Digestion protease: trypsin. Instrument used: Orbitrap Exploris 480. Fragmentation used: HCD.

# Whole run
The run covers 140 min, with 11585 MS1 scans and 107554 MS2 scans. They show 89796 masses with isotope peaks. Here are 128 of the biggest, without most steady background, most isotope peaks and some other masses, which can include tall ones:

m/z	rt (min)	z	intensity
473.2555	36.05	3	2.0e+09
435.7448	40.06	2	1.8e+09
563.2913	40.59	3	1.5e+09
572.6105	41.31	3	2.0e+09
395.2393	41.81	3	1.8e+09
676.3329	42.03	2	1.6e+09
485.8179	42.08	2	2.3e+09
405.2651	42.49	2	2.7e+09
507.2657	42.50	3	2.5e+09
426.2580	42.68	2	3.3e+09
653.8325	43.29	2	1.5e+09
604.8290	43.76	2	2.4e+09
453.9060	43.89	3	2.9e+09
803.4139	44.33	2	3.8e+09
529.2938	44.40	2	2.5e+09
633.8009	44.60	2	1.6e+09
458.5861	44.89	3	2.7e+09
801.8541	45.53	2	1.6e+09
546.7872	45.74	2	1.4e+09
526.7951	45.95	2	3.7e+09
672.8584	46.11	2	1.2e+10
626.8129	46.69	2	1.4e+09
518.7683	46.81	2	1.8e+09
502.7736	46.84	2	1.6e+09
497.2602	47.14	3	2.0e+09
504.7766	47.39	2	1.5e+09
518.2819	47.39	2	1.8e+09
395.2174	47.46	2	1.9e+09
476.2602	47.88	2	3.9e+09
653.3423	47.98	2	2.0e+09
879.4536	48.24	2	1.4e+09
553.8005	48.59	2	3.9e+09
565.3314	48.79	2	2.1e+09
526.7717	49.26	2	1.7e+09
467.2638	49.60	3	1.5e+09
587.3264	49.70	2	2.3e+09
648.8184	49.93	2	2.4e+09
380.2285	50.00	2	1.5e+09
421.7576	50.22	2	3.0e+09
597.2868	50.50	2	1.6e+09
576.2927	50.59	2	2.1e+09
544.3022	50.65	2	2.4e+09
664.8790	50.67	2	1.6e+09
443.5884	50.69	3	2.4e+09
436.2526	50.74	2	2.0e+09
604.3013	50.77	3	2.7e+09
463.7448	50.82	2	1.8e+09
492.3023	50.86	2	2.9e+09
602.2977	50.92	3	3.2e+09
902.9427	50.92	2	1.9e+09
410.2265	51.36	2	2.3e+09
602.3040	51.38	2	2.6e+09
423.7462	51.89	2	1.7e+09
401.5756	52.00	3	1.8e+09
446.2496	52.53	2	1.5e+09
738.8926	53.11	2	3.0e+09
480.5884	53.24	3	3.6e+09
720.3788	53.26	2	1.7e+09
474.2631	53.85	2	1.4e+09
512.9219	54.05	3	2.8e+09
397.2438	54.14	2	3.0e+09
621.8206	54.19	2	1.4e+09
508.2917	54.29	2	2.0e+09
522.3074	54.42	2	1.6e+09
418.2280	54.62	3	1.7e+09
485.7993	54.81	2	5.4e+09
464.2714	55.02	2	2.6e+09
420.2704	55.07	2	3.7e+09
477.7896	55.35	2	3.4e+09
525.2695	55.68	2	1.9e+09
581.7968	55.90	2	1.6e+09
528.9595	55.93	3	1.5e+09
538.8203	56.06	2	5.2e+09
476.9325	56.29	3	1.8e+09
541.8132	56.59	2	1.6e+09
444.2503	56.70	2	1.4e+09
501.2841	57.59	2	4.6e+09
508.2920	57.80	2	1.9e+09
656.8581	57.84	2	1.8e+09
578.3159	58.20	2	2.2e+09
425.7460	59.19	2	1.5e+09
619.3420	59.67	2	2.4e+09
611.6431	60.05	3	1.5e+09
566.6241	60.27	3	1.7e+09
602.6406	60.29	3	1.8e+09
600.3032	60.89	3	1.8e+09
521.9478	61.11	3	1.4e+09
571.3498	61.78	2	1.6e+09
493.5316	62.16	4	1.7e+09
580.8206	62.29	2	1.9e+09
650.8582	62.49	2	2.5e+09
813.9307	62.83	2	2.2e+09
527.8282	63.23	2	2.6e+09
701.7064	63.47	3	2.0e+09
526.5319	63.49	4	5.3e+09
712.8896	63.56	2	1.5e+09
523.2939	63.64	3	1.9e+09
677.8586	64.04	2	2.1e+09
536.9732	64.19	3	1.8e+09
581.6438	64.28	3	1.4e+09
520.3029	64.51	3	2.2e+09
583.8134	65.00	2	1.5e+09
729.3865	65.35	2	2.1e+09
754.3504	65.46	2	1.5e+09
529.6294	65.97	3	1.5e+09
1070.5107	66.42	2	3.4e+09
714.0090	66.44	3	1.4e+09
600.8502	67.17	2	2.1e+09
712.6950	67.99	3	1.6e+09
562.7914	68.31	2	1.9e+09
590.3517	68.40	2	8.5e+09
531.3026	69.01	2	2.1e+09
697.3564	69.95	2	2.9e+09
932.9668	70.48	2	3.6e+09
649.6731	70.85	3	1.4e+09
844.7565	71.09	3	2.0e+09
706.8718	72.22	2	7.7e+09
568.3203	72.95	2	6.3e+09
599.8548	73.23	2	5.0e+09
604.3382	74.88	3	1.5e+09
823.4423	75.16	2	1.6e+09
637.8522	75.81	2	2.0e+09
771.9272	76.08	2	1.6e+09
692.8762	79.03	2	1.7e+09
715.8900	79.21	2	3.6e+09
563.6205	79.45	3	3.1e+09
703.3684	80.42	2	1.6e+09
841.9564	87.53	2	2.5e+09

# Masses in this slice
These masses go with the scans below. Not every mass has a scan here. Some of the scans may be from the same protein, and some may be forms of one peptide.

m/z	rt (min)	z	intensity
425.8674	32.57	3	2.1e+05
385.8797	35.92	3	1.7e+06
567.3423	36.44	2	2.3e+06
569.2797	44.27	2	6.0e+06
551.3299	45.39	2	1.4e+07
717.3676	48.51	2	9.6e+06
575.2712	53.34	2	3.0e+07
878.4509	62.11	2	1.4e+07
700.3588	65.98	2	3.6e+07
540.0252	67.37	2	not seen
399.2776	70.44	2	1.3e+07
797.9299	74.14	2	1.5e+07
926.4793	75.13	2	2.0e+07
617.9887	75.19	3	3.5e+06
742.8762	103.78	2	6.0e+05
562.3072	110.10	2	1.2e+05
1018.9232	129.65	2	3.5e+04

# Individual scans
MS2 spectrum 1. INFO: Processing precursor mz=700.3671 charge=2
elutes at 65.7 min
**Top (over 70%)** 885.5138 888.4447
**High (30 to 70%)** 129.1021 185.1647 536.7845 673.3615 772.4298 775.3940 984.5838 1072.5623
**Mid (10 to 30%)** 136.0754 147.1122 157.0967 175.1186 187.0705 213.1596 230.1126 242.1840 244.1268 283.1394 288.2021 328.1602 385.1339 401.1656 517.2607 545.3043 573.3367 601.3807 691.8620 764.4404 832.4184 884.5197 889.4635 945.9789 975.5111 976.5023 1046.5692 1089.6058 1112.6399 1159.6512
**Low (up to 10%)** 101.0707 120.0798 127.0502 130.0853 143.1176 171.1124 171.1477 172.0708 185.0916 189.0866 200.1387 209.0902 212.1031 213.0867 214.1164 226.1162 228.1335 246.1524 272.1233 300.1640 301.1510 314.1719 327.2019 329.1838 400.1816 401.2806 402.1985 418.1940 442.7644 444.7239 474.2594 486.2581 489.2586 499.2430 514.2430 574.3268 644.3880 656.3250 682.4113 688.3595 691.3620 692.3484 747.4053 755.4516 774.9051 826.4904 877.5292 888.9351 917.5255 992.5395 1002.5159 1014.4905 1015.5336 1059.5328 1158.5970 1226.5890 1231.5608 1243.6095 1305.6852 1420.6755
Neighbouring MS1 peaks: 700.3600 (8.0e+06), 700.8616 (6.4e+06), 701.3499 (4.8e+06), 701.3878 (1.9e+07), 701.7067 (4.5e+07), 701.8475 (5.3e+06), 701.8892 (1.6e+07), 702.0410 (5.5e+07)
Annotated peaks:
- 129.1021: a2
- 157.0967: b2
- 175.1186: y1
- 214.1164: b3
- 288.2021: y2
- 300.1640: a4
- 328.1602: b4
- 401.1656: internal-DGDI
- 401.2806: y3
- 536.7845: y10++
- 573.3367: y5
- 688.3595: y6
- 691.3620: prec-H2O++
- 691.8620: prec-H2O++ isotope
- 775.3940: y7
- 975.5111: y9
- 1072.5623: y10
- 1226.5890: y12-NH3
- 1243.6095: y12
Sequence: GVGNPSLSDGDILR - probable, 90%
Source protein: DNA polymerase III subunit delta (holA, A0A139KRC1, Bacteroides intestinalis)

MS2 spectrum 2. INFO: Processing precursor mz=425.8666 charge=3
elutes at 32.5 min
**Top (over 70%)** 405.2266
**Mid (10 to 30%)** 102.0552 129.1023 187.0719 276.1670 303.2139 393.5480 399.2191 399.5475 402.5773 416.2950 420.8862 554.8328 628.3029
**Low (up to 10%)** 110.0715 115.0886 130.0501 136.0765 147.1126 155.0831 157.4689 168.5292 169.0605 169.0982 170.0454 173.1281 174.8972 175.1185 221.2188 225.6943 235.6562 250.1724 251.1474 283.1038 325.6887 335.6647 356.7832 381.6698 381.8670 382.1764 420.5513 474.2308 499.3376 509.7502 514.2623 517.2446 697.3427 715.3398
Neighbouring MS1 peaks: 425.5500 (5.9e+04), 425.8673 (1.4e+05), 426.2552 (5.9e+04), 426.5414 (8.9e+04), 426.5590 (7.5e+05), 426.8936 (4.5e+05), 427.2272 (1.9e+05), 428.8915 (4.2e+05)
Annotated peaks: none
Sequence: no reliable match

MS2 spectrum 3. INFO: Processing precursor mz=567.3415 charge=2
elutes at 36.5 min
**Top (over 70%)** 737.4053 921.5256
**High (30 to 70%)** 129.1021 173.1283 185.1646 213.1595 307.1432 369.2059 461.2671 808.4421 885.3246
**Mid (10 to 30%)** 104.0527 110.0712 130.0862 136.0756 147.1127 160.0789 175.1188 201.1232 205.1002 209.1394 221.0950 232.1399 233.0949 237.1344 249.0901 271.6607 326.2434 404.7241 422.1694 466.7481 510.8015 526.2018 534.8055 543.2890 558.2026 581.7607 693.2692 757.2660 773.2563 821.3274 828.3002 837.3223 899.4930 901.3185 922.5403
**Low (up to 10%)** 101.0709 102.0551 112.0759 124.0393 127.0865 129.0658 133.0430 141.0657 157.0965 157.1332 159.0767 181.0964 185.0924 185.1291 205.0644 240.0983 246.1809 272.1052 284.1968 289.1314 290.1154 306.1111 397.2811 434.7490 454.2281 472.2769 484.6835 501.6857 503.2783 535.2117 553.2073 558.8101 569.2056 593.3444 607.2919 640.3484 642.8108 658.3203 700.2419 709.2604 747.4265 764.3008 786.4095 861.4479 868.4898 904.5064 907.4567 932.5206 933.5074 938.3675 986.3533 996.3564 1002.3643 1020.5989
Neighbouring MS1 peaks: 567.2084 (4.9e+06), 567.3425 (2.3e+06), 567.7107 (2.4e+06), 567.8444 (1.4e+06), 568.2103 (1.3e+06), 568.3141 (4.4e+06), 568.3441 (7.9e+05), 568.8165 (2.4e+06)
Annotated peaks:
- 102.0551: imm(E)
- 110.0712: imm(H)
- 175.1188: y1
- 185.1646: a2
- 213.1595: b2
- 284.1968: internal-VLA
- 326.2434: b3
- 369.2059: y6++
- 397.2811: b4
- 404.7241: y7++
- 461.2671: y8++
- 510.8015: y9++
- 640.3484: y5
- 737.4053: y6
- 808.4421: y7
- 904.5064: y8-NH3
- 921.5256: y8
- 1020.5989: y9
Sequence: IVLAPEHAKR - confident, 99%
Source protein: DUF3467 domain-containing protein (DW712_21665, A0A414L0Q7, Bacteroides intestinalis)
Further peaks fit a co-eluting peptide: M(+15.99)TGAGMM(+15.99)DC(+57.02)K, charge 2, m/z 567.21; its peaks: y1 147.1127, b2 249.0901, b3 306.1111, y2 307.1432, y3 422.1694, y4 569.2056, y5 700.2419, y6 757.2660, y7 828.3002, y8 885.3246

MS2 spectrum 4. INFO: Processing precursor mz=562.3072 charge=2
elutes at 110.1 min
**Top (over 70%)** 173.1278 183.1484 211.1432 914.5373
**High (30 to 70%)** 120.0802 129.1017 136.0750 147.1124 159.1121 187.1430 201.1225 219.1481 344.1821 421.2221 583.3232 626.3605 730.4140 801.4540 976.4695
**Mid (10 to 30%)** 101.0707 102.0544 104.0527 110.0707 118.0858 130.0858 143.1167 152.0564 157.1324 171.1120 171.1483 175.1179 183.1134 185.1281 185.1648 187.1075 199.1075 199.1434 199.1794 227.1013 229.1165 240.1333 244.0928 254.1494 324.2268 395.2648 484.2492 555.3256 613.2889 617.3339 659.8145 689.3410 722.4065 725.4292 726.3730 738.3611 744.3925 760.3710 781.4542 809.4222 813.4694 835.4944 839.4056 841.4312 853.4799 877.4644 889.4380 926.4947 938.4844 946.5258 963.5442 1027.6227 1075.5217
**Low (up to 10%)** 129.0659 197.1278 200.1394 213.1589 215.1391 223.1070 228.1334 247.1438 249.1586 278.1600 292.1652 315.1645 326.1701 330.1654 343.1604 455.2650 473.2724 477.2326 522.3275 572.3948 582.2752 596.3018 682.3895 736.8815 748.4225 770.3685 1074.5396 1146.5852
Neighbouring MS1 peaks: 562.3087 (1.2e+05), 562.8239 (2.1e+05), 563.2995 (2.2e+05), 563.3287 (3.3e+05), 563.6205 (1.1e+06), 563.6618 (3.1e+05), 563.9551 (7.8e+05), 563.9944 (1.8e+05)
Annotated peaks: none
Sequence: unidentified

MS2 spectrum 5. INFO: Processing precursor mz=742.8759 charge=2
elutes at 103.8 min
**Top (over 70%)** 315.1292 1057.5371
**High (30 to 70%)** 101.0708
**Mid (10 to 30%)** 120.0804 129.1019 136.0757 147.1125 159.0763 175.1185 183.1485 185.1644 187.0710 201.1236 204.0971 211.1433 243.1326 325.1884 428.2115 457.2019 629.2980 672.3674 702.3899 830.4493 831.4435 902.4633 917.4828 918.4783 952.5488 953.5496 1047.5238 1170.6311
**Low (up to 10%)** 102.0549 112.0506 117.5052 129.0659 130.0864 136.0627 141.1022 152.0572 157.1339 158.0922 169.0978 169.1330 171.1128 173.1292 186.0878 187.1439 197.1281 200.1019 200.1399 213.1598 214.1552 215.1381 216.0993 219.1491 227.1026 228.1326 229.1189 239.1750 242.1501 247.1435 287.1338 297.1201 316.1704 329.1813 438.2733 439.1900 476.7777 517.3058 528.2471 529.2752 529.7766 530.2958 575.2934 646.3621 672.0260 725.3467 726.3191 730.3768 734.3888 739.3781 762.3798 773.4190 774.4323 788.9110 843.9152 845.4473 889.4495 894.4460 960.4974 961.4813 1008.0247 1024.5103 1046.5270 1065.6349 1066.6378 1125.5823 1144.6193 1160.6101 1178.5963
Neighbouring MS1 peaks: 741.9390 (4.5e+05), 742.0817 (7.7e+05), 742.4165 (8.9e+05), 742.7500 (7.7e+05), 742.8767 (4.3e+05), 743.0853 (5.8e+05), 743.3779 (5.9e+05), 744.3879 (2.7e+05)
Annotated peaks:
- 101.0708: imm(Q)
- 120.0804: imm(F)
- 129.1019: y1-H2O
- 130.0864: y1-NH3
- 136.0757: imm(Y)
- 147.1125: y1
- 159.0763: a2
- 187.0710: b2
- 287.1338: a3
- 297.1201: b3-H2O
- 315.1292: b3
- 428.2115: b4
- 528.2471: y4
- 529.2752: y9++
- 529.7766: y9++ isotope
- 530.2958: internal-PAFIT
- 629.2980: y5
- 725.3467: y6-NH3
- 889.4495: y7
- 960.4974: y8
- 1057.5371: y9
- 1170.6311: y10
Sequence: DAQLPAFITSYMK - confident, 99%
Source protein: DNA polymerase III subunit delta (holA, A0A139KRC1, Bacteroides intestinalis)
Further peaks fit a co-eluting peptide: IPASITLAQGLLESGAGQSALAR, charge 3, m/z 742.08; its peaks: y1 175.1185, b2 211.1433, y5 517.3058, y7 702.3899, y9 830.4493, y10 917.4828, b10 952.5488, y11 1046.5270, b11 1065.6349

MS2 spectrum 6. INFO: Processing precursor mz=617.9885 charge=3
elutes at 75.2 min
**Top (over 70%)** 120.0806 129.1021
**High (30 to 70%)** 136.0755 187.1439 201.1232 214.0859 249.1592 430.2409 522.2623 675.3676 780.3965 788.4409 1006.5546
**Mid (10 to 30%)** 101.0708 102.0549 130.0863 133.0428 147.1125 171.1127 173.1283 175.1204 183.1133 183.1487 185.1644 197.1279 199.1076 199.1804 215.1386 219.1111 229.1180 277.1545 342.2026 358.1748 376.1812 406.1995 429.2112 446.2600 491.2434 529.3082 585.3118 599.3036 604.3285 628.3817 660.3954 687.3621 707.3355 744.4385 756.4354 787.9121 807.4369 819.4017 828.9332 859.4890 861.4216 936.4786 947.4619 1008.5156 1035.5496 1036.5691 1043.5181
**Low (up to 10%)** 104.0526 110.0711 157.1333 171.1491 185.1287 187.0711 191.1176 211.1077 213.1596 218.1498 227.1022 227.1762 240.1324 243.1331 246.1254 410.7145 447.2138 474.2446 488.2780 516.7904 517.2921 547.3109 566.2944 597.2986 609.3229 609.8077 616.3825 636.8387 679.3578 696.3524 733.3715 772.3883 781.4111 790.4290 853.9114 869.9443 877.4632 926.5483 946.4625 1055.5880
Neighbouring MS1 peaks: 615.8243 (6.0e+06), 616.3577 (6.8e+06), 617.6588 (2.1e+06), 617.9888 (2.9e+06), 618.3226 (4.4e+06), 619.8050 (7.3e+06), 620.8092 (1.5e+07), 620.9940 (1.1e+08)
Annotated peaks:
- 101.0708: imm(Q)
- 102.0549: imm(E)
- 104.0526: imm(M)
- 199.1804: a2
- 227.1762: b2
- 342.2026: b3
- 522.2623: y10++
- 599.3036: b5
- 696.3524: b6
- 861.4216: y16-NH3++
- 869.9443: y16++
- 946.4625: y9
- 947.4619: y9 isotope
- 1043.5181: y10
Sequence: LLDEQPIPPMTNVKGEA - probable, 85%
Source protein: DUF3467 domain-containing protein (DW712_21665, A0A414L0Q7, Bacteroides intestinalis)
Further peaks fit a co-eluting peptide: LYDFEKEGIQVVPSAR, charge 3, m/z 617.66; its peaks: y1 175.1204, b2 277.1545, y4 430.2409, y5 529.3082, y6 628.3817, y7 756.4354, y10 1055.5880

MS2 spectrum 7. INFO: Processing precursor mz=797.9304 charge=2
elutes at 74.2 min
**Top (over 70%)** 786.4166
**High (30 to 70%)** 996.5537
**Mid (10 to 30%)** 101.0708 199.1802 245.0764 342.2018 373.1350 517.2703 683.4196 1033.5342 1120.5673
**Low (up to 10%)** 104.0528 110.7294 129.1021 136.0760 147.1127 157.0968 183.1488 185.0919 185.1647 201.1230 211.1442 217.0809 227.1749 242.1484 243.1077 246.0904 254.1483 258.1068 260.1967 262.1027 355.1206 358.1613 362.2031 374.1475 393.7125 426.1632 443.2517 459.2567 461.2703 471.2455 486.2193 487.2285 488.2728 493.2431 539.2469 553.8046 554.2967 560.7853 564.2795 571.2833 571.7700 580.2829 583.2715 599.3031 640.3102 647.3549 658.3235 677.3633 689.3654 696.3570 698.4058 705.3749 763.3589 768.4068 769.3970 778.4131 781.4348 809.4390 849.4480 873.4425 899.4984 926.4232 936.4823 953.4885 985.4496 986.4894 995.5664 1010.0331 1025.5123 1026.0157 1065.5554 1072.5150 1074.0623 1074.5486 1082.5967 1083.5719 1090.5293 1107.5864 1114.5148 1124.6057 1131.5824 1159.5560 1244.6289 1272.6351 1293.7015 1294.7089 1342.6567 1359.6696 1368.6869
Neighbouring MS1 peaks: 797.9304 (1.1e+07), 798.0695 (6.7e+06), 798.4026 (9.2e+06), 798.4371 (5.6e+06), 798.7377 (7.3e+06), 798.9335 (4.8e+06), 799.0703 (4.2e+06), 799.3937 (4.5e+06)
Against scan 6, this peptide measures about 257.10 Da lighter. Recurring here: scan 6's b2, b3, b5 and b6. Moved by the same mass, divided by the ion's charge: that scan's y9 to 689.3654 (y6 here), y10 to 786.4166 (y7 here), y10++ to 393.7125 (y7++ here).
Annotated peaks:
- 101.0708: imm(Q)
- 104.0528: imm(M)
- 129.1021: y1-H2O
- 147.1127: y1
- 183.1488: internal-PI-CO
- 199.1802: a2
- 211.1442: internal-PI
- 217.0809: internal-DE-CO
- 227.1749: b2
- 245.0764: internal-DE
- 258.1068: internal-EQ
- 342.2018: b3
- 358.1613: internal-LDE
- 373.1350: internal-DEQ
- 393.7125: y7++
- 443.2517: a4
- 461.2703: y4
- 471.2455: b4
- 486.2193: internal-LDEQ
- 553.8046: y10-H2O++
- 554.2967: y10-NH3++
- 599.3031: b5
- 640.3102: internal-PPMTNV
- 689.3654: y6
- 696.3570: b6
- 768.4068: y7-H2O
- 769.3970: y7-NH3
- 786.4166: y7
- 809.4390: b7
- 899.4984: y8
- 996.5537: y9
- 1107.5864: y10-NH3
- 1124.6057: y10
- 1368.6869: y12
Sequence: LLDEQPIPPMTNVK - confident, 99%
Source protein: DUF3467 domain-containing protein (DW712_21665, A0A414L0Q7, Bacteroides intestinalis)
Further peaks fit a co-eluting peptide: MNQLSDRLNSLSPSATLAMSQK, charge 3, m/z 798.07; its peaks: b2 246.0904, y3 362.2031, b3 374.1475, y4 493.2431, y5 564.2795, y6 677.3633, y7 778.4131, y8 849.4480, y9 936.4823, y10 1033.5342, b9 1072.5150, y11 1120.5673, b10 1159.5560, b11 1272.6351, b12 1359.6696

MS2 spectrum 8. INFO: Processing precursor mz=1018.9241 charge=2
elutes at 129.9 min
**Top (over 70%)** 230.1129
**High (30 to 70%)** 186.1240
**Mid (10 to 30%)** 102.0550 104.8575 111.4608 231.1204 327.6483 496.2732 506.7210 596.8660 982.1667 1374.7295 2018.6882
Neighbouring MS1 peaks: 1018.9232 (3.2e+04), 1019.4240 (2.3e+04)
Annotated peaks:
- 102.0550: imm(E)
- 496.2732: b5-CH4SO
Sequence: TPTM(+15.99)LC(+57.02)SESAM(+15.99)NDFC(+57.02)LK - possible, 60%
Source protein: DUF5703 domain-containing protein (GKD68_24620, A0A7K0I6W1, Parabacteroides distasonis), if the peptide is right

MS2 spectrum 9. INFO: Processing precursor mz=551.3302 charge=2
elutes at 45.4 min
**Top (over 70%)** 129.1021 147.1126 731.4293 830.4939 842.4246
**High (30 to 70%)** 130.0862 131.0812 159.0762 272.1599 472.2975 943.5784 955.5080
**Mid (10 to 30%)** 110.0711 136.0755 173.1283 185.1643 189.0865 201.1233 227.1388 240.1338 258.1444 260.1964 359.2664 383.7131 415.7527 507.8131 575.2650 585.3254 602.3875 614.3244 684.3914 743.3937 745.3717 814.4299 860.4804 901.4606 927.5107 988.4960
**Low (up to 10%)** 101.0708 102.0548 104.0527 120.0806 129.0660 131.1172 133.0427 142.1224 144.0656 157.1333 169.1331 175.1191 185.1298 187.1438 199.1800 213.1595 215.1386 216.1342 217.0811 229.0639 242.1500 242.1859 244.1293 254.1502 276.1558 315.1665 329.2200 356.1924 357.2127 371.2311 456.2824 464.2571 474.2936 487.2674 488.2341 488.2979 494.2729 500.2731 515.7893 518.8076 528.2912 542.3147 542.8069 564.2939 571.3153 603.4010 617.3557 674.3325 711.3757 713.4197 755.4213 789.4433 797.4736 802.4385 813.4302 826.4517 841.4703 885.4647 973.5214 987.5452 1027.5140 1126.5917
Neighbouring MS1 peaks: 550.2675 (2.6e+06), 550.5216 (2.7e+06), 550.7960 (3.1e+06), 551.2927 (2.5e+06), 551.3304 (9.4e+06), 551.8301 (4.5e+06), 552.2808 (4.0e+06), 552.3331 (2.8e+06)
Annotated peaks:
- 102.0548: imm(E)
- 129.1021: y1-H2O
- 130.0862: y1-NH3
- 131.0812: a2
- 147.1126: y1
- 157.1333: internal-AL-CO
- 159.0762: b2
- 185.1298: internal-AL
- 185.1643: internal-LV-CO
- 213.1595: internal-LV
- 216.1342: internal-KD-CO
- 242.1859: y2-H2O
- 244.1293: internal-KD
- 254.1502: b3-H2O
- 260.1964: y2
- 272.1599: b3
- 357.2127: y6-H2O++
- 359.2664: y3
- 371.2311: b4
- 415.7527: y7++
- 456.2824: y4-H2O
- 472.2975: y8++
- 474.2936: y4
- 500.2731: b5
- 507.8131: y9++
- 602.3875: y5
- 713.4197: y6-H2O
- 731.4293: y6
- 743.3937: b7
- 830.4939: y7
- 943.5784: y8
Sequence: SALVEKDVLK - confident, 99%
Source protein: DNA polymerase III subunit delta (holA, A0A139KRC1, Bacteroides intestinalis)
Further peaks fit a co-eluting peptide: ISGVAVSPDEK, charge 2, m/z 551.29; its peaks: b2 201.1233, b3 258.1444, y2 276.1558, y4 488.2341, y5 575.2650, y6 674.3325, y7 745.3717, y9 901.4606, y10 988.4960

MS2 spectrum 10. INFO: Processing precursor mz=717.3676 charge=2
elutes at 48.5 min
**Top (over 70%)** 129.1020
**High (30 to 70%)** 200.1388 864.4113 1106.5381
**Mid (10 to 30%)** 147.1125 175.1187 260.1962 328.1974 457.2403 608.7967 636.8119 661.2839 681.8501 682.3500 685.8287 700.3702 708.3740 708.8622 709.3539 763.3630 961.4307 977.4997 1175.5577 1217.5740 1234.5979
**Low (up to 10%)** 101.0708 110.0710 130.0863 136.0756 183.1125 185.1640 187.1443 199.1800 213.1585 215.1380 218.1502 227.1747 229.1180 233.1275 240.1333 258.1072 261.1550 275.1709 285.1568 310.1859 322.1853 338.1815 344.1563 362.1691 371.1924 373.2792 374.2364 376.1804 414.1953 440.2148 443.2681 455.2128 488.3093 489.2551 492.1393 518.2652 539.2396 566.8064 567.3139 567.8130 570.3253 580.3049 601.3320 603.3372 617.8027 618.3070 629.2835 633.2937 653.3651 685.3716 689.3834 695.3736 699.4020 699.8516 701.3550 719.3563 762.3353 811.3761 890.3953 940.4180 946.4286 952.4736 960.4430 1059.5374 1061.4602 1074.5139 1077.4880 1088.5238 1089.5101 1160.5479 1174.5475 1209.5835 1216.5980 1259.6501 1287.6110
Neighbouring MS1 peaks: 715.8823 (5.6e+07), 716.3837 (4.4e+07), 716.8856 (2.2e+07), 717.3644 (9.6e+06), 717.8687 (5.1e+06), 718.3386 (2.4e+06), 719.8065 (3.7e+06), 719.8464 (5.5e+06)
Annotated peaks:
- 101.0708: imm(Q)
- 129.1020: y1-H2O
- 130.0863: y1-NH3
- 147.1125: y1
- 183.1125: b2-NH3
- 187.1443: internal-IT-CO
- 199.1800: internal-IL-CO
- 200.1388: b2
- 215.1380: internal-IT
- 227.1747: internal-IL
- 229.1180: internal-DI
- 258.1072: internal-QE
- 260.1962: y2
- 310.1859: b3-H2O
- 328.1974: b3
- 371.1924: internal-QEI
- 373.2792: y3
- 440.2148: b4-NH3
- 457.2403: b4
- 488.3093: y4
- 489.2551: y8++
- 492.1393: internal-TC(+57.02)DD
- 570.3253: b5
- 603.3372: y5
- 608.7967: y10-H2O++
- 617.8027: y10++
- 618.3070: y10++ isotope
- 653.3651: b6-H2O
- 681.8501: y11++
- 682.3500: y11++ isotope
- 708.8622: prec-NH3++
- 763.3630: y6
- 864.4113: y7
- 946.4286: b8
- 977.4997: y8
- 1061.4602: b9
- 1088.5238: y9-H2O
- 1089.5101: y9-NH3
- 1106.5381: y9
- 1174.5475: b10
- 1216.5980: y10-H2O
- 1217.5740: y10-NH3
- 1234.5979: y10
- 1287.6110: b11
Sequence: AKQEITC(+57.02)DDILK - probable, 95%
Source protein: DNA polymerase III subunit delta (holA, A0A139KRC1, Bacteroides intestinalis)

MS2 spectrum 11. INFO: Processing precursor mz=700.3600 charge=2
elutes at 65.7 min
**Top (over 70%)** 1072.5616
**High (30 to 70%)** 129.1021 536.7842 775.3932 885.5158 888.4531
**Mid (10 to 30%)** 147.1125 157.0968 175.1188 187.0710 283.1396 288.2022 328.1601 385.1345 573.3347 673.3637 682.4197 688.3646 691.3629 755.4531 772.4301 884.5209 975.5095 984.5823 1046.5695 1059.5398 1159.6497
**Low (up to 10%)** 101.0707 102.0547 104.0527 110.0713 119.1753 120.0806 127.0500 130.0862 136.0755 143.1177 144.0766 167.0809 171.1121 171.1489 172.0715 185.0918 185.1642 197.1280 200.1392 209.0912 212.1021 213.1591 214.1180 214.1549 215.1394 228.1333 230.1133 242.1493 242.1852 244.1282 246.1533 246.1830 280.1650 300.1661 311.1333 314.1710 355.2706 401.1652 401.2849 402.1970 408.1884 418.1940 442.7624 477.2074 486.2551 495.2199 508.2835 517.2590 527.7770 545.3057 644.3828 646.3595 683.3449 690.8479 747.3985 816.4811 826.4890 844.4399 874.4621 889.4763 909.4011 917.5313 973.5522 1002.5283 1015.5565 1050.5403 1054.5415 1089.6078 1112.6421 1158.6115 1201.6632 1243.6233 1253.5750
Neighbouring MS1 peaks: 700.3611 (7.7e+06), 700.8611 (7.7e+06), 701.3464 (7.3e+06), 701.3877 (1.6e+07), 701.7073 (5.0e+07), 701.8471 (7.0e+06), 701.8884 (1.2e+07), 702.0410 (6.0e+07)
The same precursor as scan 1 and at about the same time. Shared peaks include that scan's y3, y5, y6, y7, y9, y10, y10++ and y12.
Annotated peaks:
- 129.1021: a2
- 144.0766: internal-GN-CO
- 157.0968: b2
- 167.0809: internal-PS-H2O
- 172.0715: internal-GN
- 175.1188: y1
- 185.0918: internal-PS
- 212.1021: internal-NP
- 214.1180: b3
- 288.2022: y2
- 300.1661: a4
- 311.1333: b4-NH3
- 328.1601: b4
- 401.1652: internal-DGDI
- 401.2849: y3
- 408.1884: b5-NH3
- 495.2199: b6-NH3
- 527.7770: y10-H2O++
- 536.7842: y10++
- 573.3347: y5
- 688.3646: y6
- 775.3932: y7
- 975.5095: y9
- 1054.5415: y10-H2O
- 1072.5616: y10
- 1243.6233: y12
Sequence: GVGNPSLSDGDILR - confident, 99%
Source protein: DNA polymerase III subunit delta (holA, A0A139KRC1, Bacteroides intestinalis)

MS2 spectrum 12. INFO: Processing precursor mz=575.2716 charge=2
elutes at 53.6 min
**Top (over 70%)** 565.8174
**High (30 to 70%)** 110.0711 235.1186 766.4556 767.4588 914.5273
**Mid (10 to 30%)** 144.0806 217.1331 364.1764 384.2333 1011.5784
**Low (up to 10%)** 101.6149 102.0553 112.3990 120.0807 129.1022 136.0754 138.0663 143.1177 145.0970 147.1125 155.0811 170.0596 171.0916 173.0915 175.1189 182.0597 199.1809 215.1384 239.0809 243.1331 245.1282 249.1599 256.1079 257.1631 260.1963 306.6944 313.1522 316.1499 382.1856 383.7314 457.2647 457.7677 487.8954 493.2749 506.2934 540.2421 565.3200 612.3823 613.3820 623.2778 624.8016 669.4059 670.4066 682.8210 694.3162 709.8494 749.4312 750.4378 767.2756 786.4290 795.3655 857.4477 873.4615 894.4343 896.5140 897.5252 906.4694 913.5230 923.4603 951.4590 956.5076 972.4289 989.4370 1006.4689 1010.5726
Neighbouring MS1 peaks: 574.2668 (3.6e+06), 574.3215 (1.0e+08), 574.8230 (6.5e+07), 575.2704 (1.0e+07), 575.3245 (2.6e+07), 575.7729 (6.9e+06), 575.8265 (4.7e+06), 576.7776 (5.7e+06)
Annotated peaks: none
Sequence: unassigned

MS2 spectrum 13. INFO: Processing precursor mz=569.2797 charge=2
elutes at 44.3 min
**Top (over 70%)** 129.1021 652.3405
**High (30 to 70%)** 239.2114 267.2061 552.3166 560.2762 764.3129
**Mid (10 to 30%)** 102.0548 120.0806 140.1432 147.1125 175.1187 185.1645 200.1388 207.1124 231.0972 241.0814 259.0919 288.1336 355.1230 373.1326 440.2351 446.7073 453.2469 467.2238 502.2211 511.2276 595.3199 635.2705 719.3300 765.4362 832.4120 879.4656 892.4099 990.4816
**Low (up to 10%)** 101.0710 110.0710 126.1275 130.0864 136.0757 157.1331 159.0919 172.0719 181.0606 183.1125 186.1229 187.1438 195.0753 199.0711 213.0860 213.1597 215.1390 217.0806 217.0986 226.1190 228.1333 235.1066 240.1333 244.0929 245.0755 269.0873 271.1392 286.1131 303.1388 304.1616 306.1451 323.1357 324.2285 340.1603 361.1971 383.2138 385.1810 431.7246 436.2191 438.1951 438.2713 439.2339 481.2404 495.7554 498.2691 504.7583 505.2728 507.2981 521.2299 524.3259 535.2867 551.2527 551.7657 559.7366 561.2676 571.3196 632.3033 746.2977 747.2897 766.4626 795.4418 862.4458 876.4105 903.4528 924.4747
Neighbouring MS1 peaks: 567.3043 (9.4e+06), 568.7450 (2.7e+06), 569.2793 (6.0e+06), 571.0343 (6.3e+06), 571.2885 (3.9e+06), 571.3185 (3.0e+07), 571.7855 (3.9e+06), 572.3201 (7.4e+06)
Annotated peaks:
- 102.0548: a1
- 136.0757: imm(Y)
- 175.1187: y1
- 231.0972: a2
- 241.0814: b2-H2O
- 259.0919: b2
- 304.1616: y2
- 355.1230: b3-H2O
- 373.1326: b3
- 383.2138: y6++
- 431.7246: y7-NH3++
- 440.2351: y7++
- 467.2238: y3
- 495.7554: y8-H2O++
- 504.7583: y8++
- 560.2762: prec-H2O++
- 595.3199: y4
- 652.3405: y5
- 862.4458: y7-NH3
- 879.4656: y7
Sequence: EENIGKYER - confident, 99%
Source protein: DUF3467 domain-containing protein (DW712_21665, A0A414L0Q7, Bacteroides intestinalis)

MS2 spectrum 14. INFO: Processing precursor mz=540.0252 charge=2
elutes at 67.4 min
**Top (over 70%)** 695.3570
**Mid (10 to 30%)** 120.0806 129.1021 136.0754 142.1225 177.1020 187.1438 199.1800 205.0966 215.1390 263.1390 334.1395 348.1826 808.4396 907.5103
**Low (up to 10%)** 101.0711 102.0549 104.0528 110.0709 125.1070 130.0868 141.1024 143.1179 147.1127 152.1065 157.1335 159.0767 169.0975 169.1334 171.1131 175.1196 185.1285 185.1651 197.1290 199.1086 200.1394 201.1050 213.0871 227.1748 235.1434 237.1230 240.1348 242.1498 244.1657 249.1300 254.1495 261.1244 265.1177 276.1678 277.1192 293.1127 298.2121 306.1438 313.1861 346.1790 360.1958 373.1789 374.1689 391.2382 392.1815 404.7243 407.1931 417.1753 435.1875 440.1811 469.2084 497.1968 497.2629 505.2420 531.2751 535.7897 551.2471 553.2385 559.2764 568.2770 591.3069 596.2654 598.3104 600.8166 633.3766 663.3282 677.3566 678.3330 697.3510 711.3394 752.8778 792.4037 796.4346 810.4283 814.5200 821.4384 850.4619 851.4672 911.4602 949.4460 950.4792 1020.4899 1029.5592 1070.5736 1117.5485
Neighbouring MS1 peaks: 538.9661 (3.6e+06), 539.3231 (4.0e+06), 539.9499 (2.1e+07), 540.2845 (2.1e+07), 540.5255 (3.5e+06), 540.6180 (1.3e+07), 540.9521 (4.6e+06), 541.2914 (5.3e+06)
Annotated peaks: none
Sequence: not identified
Seems to contain ions of: LTGFEYVIPTHQGR, charge 3, m/z 539.95; its peaks: y1 175.1196, b2 215.1390, y6 695.3570, b6 711.3394, y7 808.4396, y8 907.5103, y9 1070.5736

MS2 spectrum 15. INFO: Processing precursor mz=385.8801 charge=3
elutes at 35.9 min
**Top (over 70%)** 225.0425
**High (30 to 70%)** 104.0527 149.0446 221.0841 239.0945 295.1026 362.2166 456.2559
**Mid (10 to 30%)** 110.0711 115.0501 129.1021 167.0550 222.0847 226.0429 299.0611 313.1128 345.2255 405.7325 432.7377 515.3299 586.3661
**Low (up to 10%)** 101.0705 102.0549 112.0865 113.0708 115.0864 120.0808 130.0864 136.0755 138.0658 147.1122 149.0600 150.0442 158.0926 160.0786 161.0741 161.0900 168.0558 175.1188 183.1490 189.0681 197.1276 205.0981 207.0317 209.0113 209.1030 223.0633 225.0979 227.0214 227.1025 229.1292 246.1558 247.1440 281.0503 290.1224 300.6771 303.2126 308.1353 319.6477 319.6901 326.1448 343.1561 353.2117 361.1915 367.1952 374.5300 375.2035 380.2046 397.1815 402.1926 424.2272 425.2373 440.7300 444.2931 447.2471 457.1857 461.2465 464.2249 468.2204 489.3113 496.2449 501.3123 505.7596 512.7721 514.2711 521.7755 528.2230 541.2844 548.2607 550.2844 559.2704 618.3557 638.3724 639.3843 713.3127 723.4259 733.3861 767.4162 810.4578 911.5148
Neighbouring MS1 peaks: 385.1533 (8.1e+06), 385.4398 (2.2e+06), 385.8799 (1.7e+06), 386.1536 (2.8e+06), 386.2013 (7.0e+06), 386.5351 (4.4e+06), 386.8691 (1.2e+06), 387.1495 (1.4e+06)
Annotated peaks: none
Sequence: none found

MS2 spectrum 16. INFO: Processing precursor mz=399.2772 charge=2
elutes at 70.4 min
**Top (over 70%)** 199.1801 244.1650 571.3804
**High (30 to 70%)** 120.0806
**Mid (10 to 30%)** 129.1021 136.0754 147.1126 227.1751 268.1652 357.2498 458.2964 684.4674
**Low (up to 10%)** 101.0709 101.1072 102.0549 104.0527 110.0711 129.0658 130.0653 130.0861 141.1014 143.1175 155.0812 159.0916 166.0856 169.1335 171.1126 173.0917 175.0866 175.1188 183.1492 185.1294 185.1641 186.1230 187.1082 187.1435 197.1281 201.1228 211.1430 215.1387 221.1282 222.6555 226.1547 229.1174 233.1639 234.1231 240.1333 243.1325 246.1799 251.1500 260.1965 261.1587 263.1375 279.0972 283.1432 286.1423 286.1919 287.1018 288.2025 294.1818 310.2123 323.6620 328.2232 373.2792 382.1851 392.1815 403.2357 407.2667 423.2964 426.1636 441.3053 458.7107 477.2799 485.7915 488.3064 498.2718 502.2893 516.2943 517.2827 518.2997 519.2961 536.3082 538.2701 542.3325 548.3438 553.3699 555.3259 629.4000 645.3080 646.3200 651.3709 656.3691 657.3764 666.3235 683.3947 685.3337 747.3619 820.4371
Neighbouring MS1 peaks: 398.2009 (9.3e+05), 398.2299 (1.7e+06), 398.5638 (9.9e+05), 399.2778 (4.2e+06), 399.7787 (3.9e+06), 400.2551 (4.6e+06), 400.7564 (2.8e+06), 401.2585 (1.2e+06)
Annotated peaks:
- 101.1072: imm(K)
- 129.1021: y1-H2O
- 130.0861: y1-NH3
- 147.1126: y1
- 183.1492: internal-LP-CO
- 187.1435: internal-IT-CO
- 197.1281: internal-IT-H2O
- 199.1801: a2
- 211.1430: internal-LP
- 215.1387: internal-IT
- 226.1547: y2-H2O
- 227.1751: b2
- 244.1650: y2
- 286.1919: y5++
- 310.2123: internal-IIT-H2O
- 328.2232: internal-IIT
- 357.2498: y3
- 423.2964: b4-H2O
- 441.3053: b4
- 458.2964: y4
- 553.3699: y5-H2O
- 571.3804: y5
- 684.4674: y6
Sequence: LIITLPK - possible, 50%; LLLTIPK - possible, 50%
These differ only by I and L, which have the same mass.
Source protein: DNA polymerase III subunit delta (holA, A0A139KRC1, Bacteroides intestinalis)

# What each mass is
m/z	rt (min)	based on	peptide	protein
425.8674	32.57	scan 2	not assigned	-
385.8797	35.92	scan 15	not assigned	-
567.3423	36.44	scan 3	IVLAPEHAKR	DUF3467 domain-containing protein (A0A414L0Q7)
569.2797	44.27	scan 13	EENIGKYER	DUF3467 domain-containing protein (A0A414L0Q7)
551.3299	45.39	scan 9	SALVEKDVLK	holA
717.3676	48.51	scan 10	AKQEITC(+57.02)DDILK	holA
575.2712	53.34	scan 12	not assigned	-
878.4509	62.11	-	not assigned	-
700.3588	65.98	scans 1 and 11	GVGNPSLSDGDILR	holA
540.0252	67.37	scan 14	not assigned	-
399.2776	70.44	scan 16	LIITLPK (I or L uncertain)	holA
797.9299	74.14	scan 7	LLDEQPIPPMTNVK	DUF3467 domain-containing protein (A0A414L0Q7)
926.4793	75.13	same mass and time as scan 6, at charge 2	LLDEQPIPPMTNVKGEA	DUF3467 domain-containing protein (A0A414L0Q7)
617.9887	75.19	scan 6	LLDEQPIPPMTNVKGEA	DUF3467 domain-containing protein (A0A414L0Q7)
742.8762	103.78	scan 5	DAQLPAFITSYMK	holA
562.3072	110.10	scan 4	not assigned	-
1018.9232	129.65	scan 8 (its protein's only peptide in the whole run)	TPTM(+15.99)LC(+57.02)SESAM(+15.99)NDFC(+57.02)LK (uncertain)	DUF5703 domain-containing protein (A0A7K0I6W1), if the peptide is right (rests on one peptide)

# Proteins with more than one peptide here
- Scans 1, 5, 9, 10, 11 and 16: 5 peptides of DNA polymerase III subunit delta (holA, A0A139KRC1, Bacteroides intestinalis). These scans cover residues 2-13, 144-156, 188-194, 221-230 and 318-331 of its 339 residues.
- Scans 3, 6, 7 and 13: 4 peptides of DUF3467 domain-containing protein (DW712_21665, A0A414L0Q7, Bacteroides intestinalis). These scans cover residues 56-65, 71-79 and 86-102 of its 102 residues.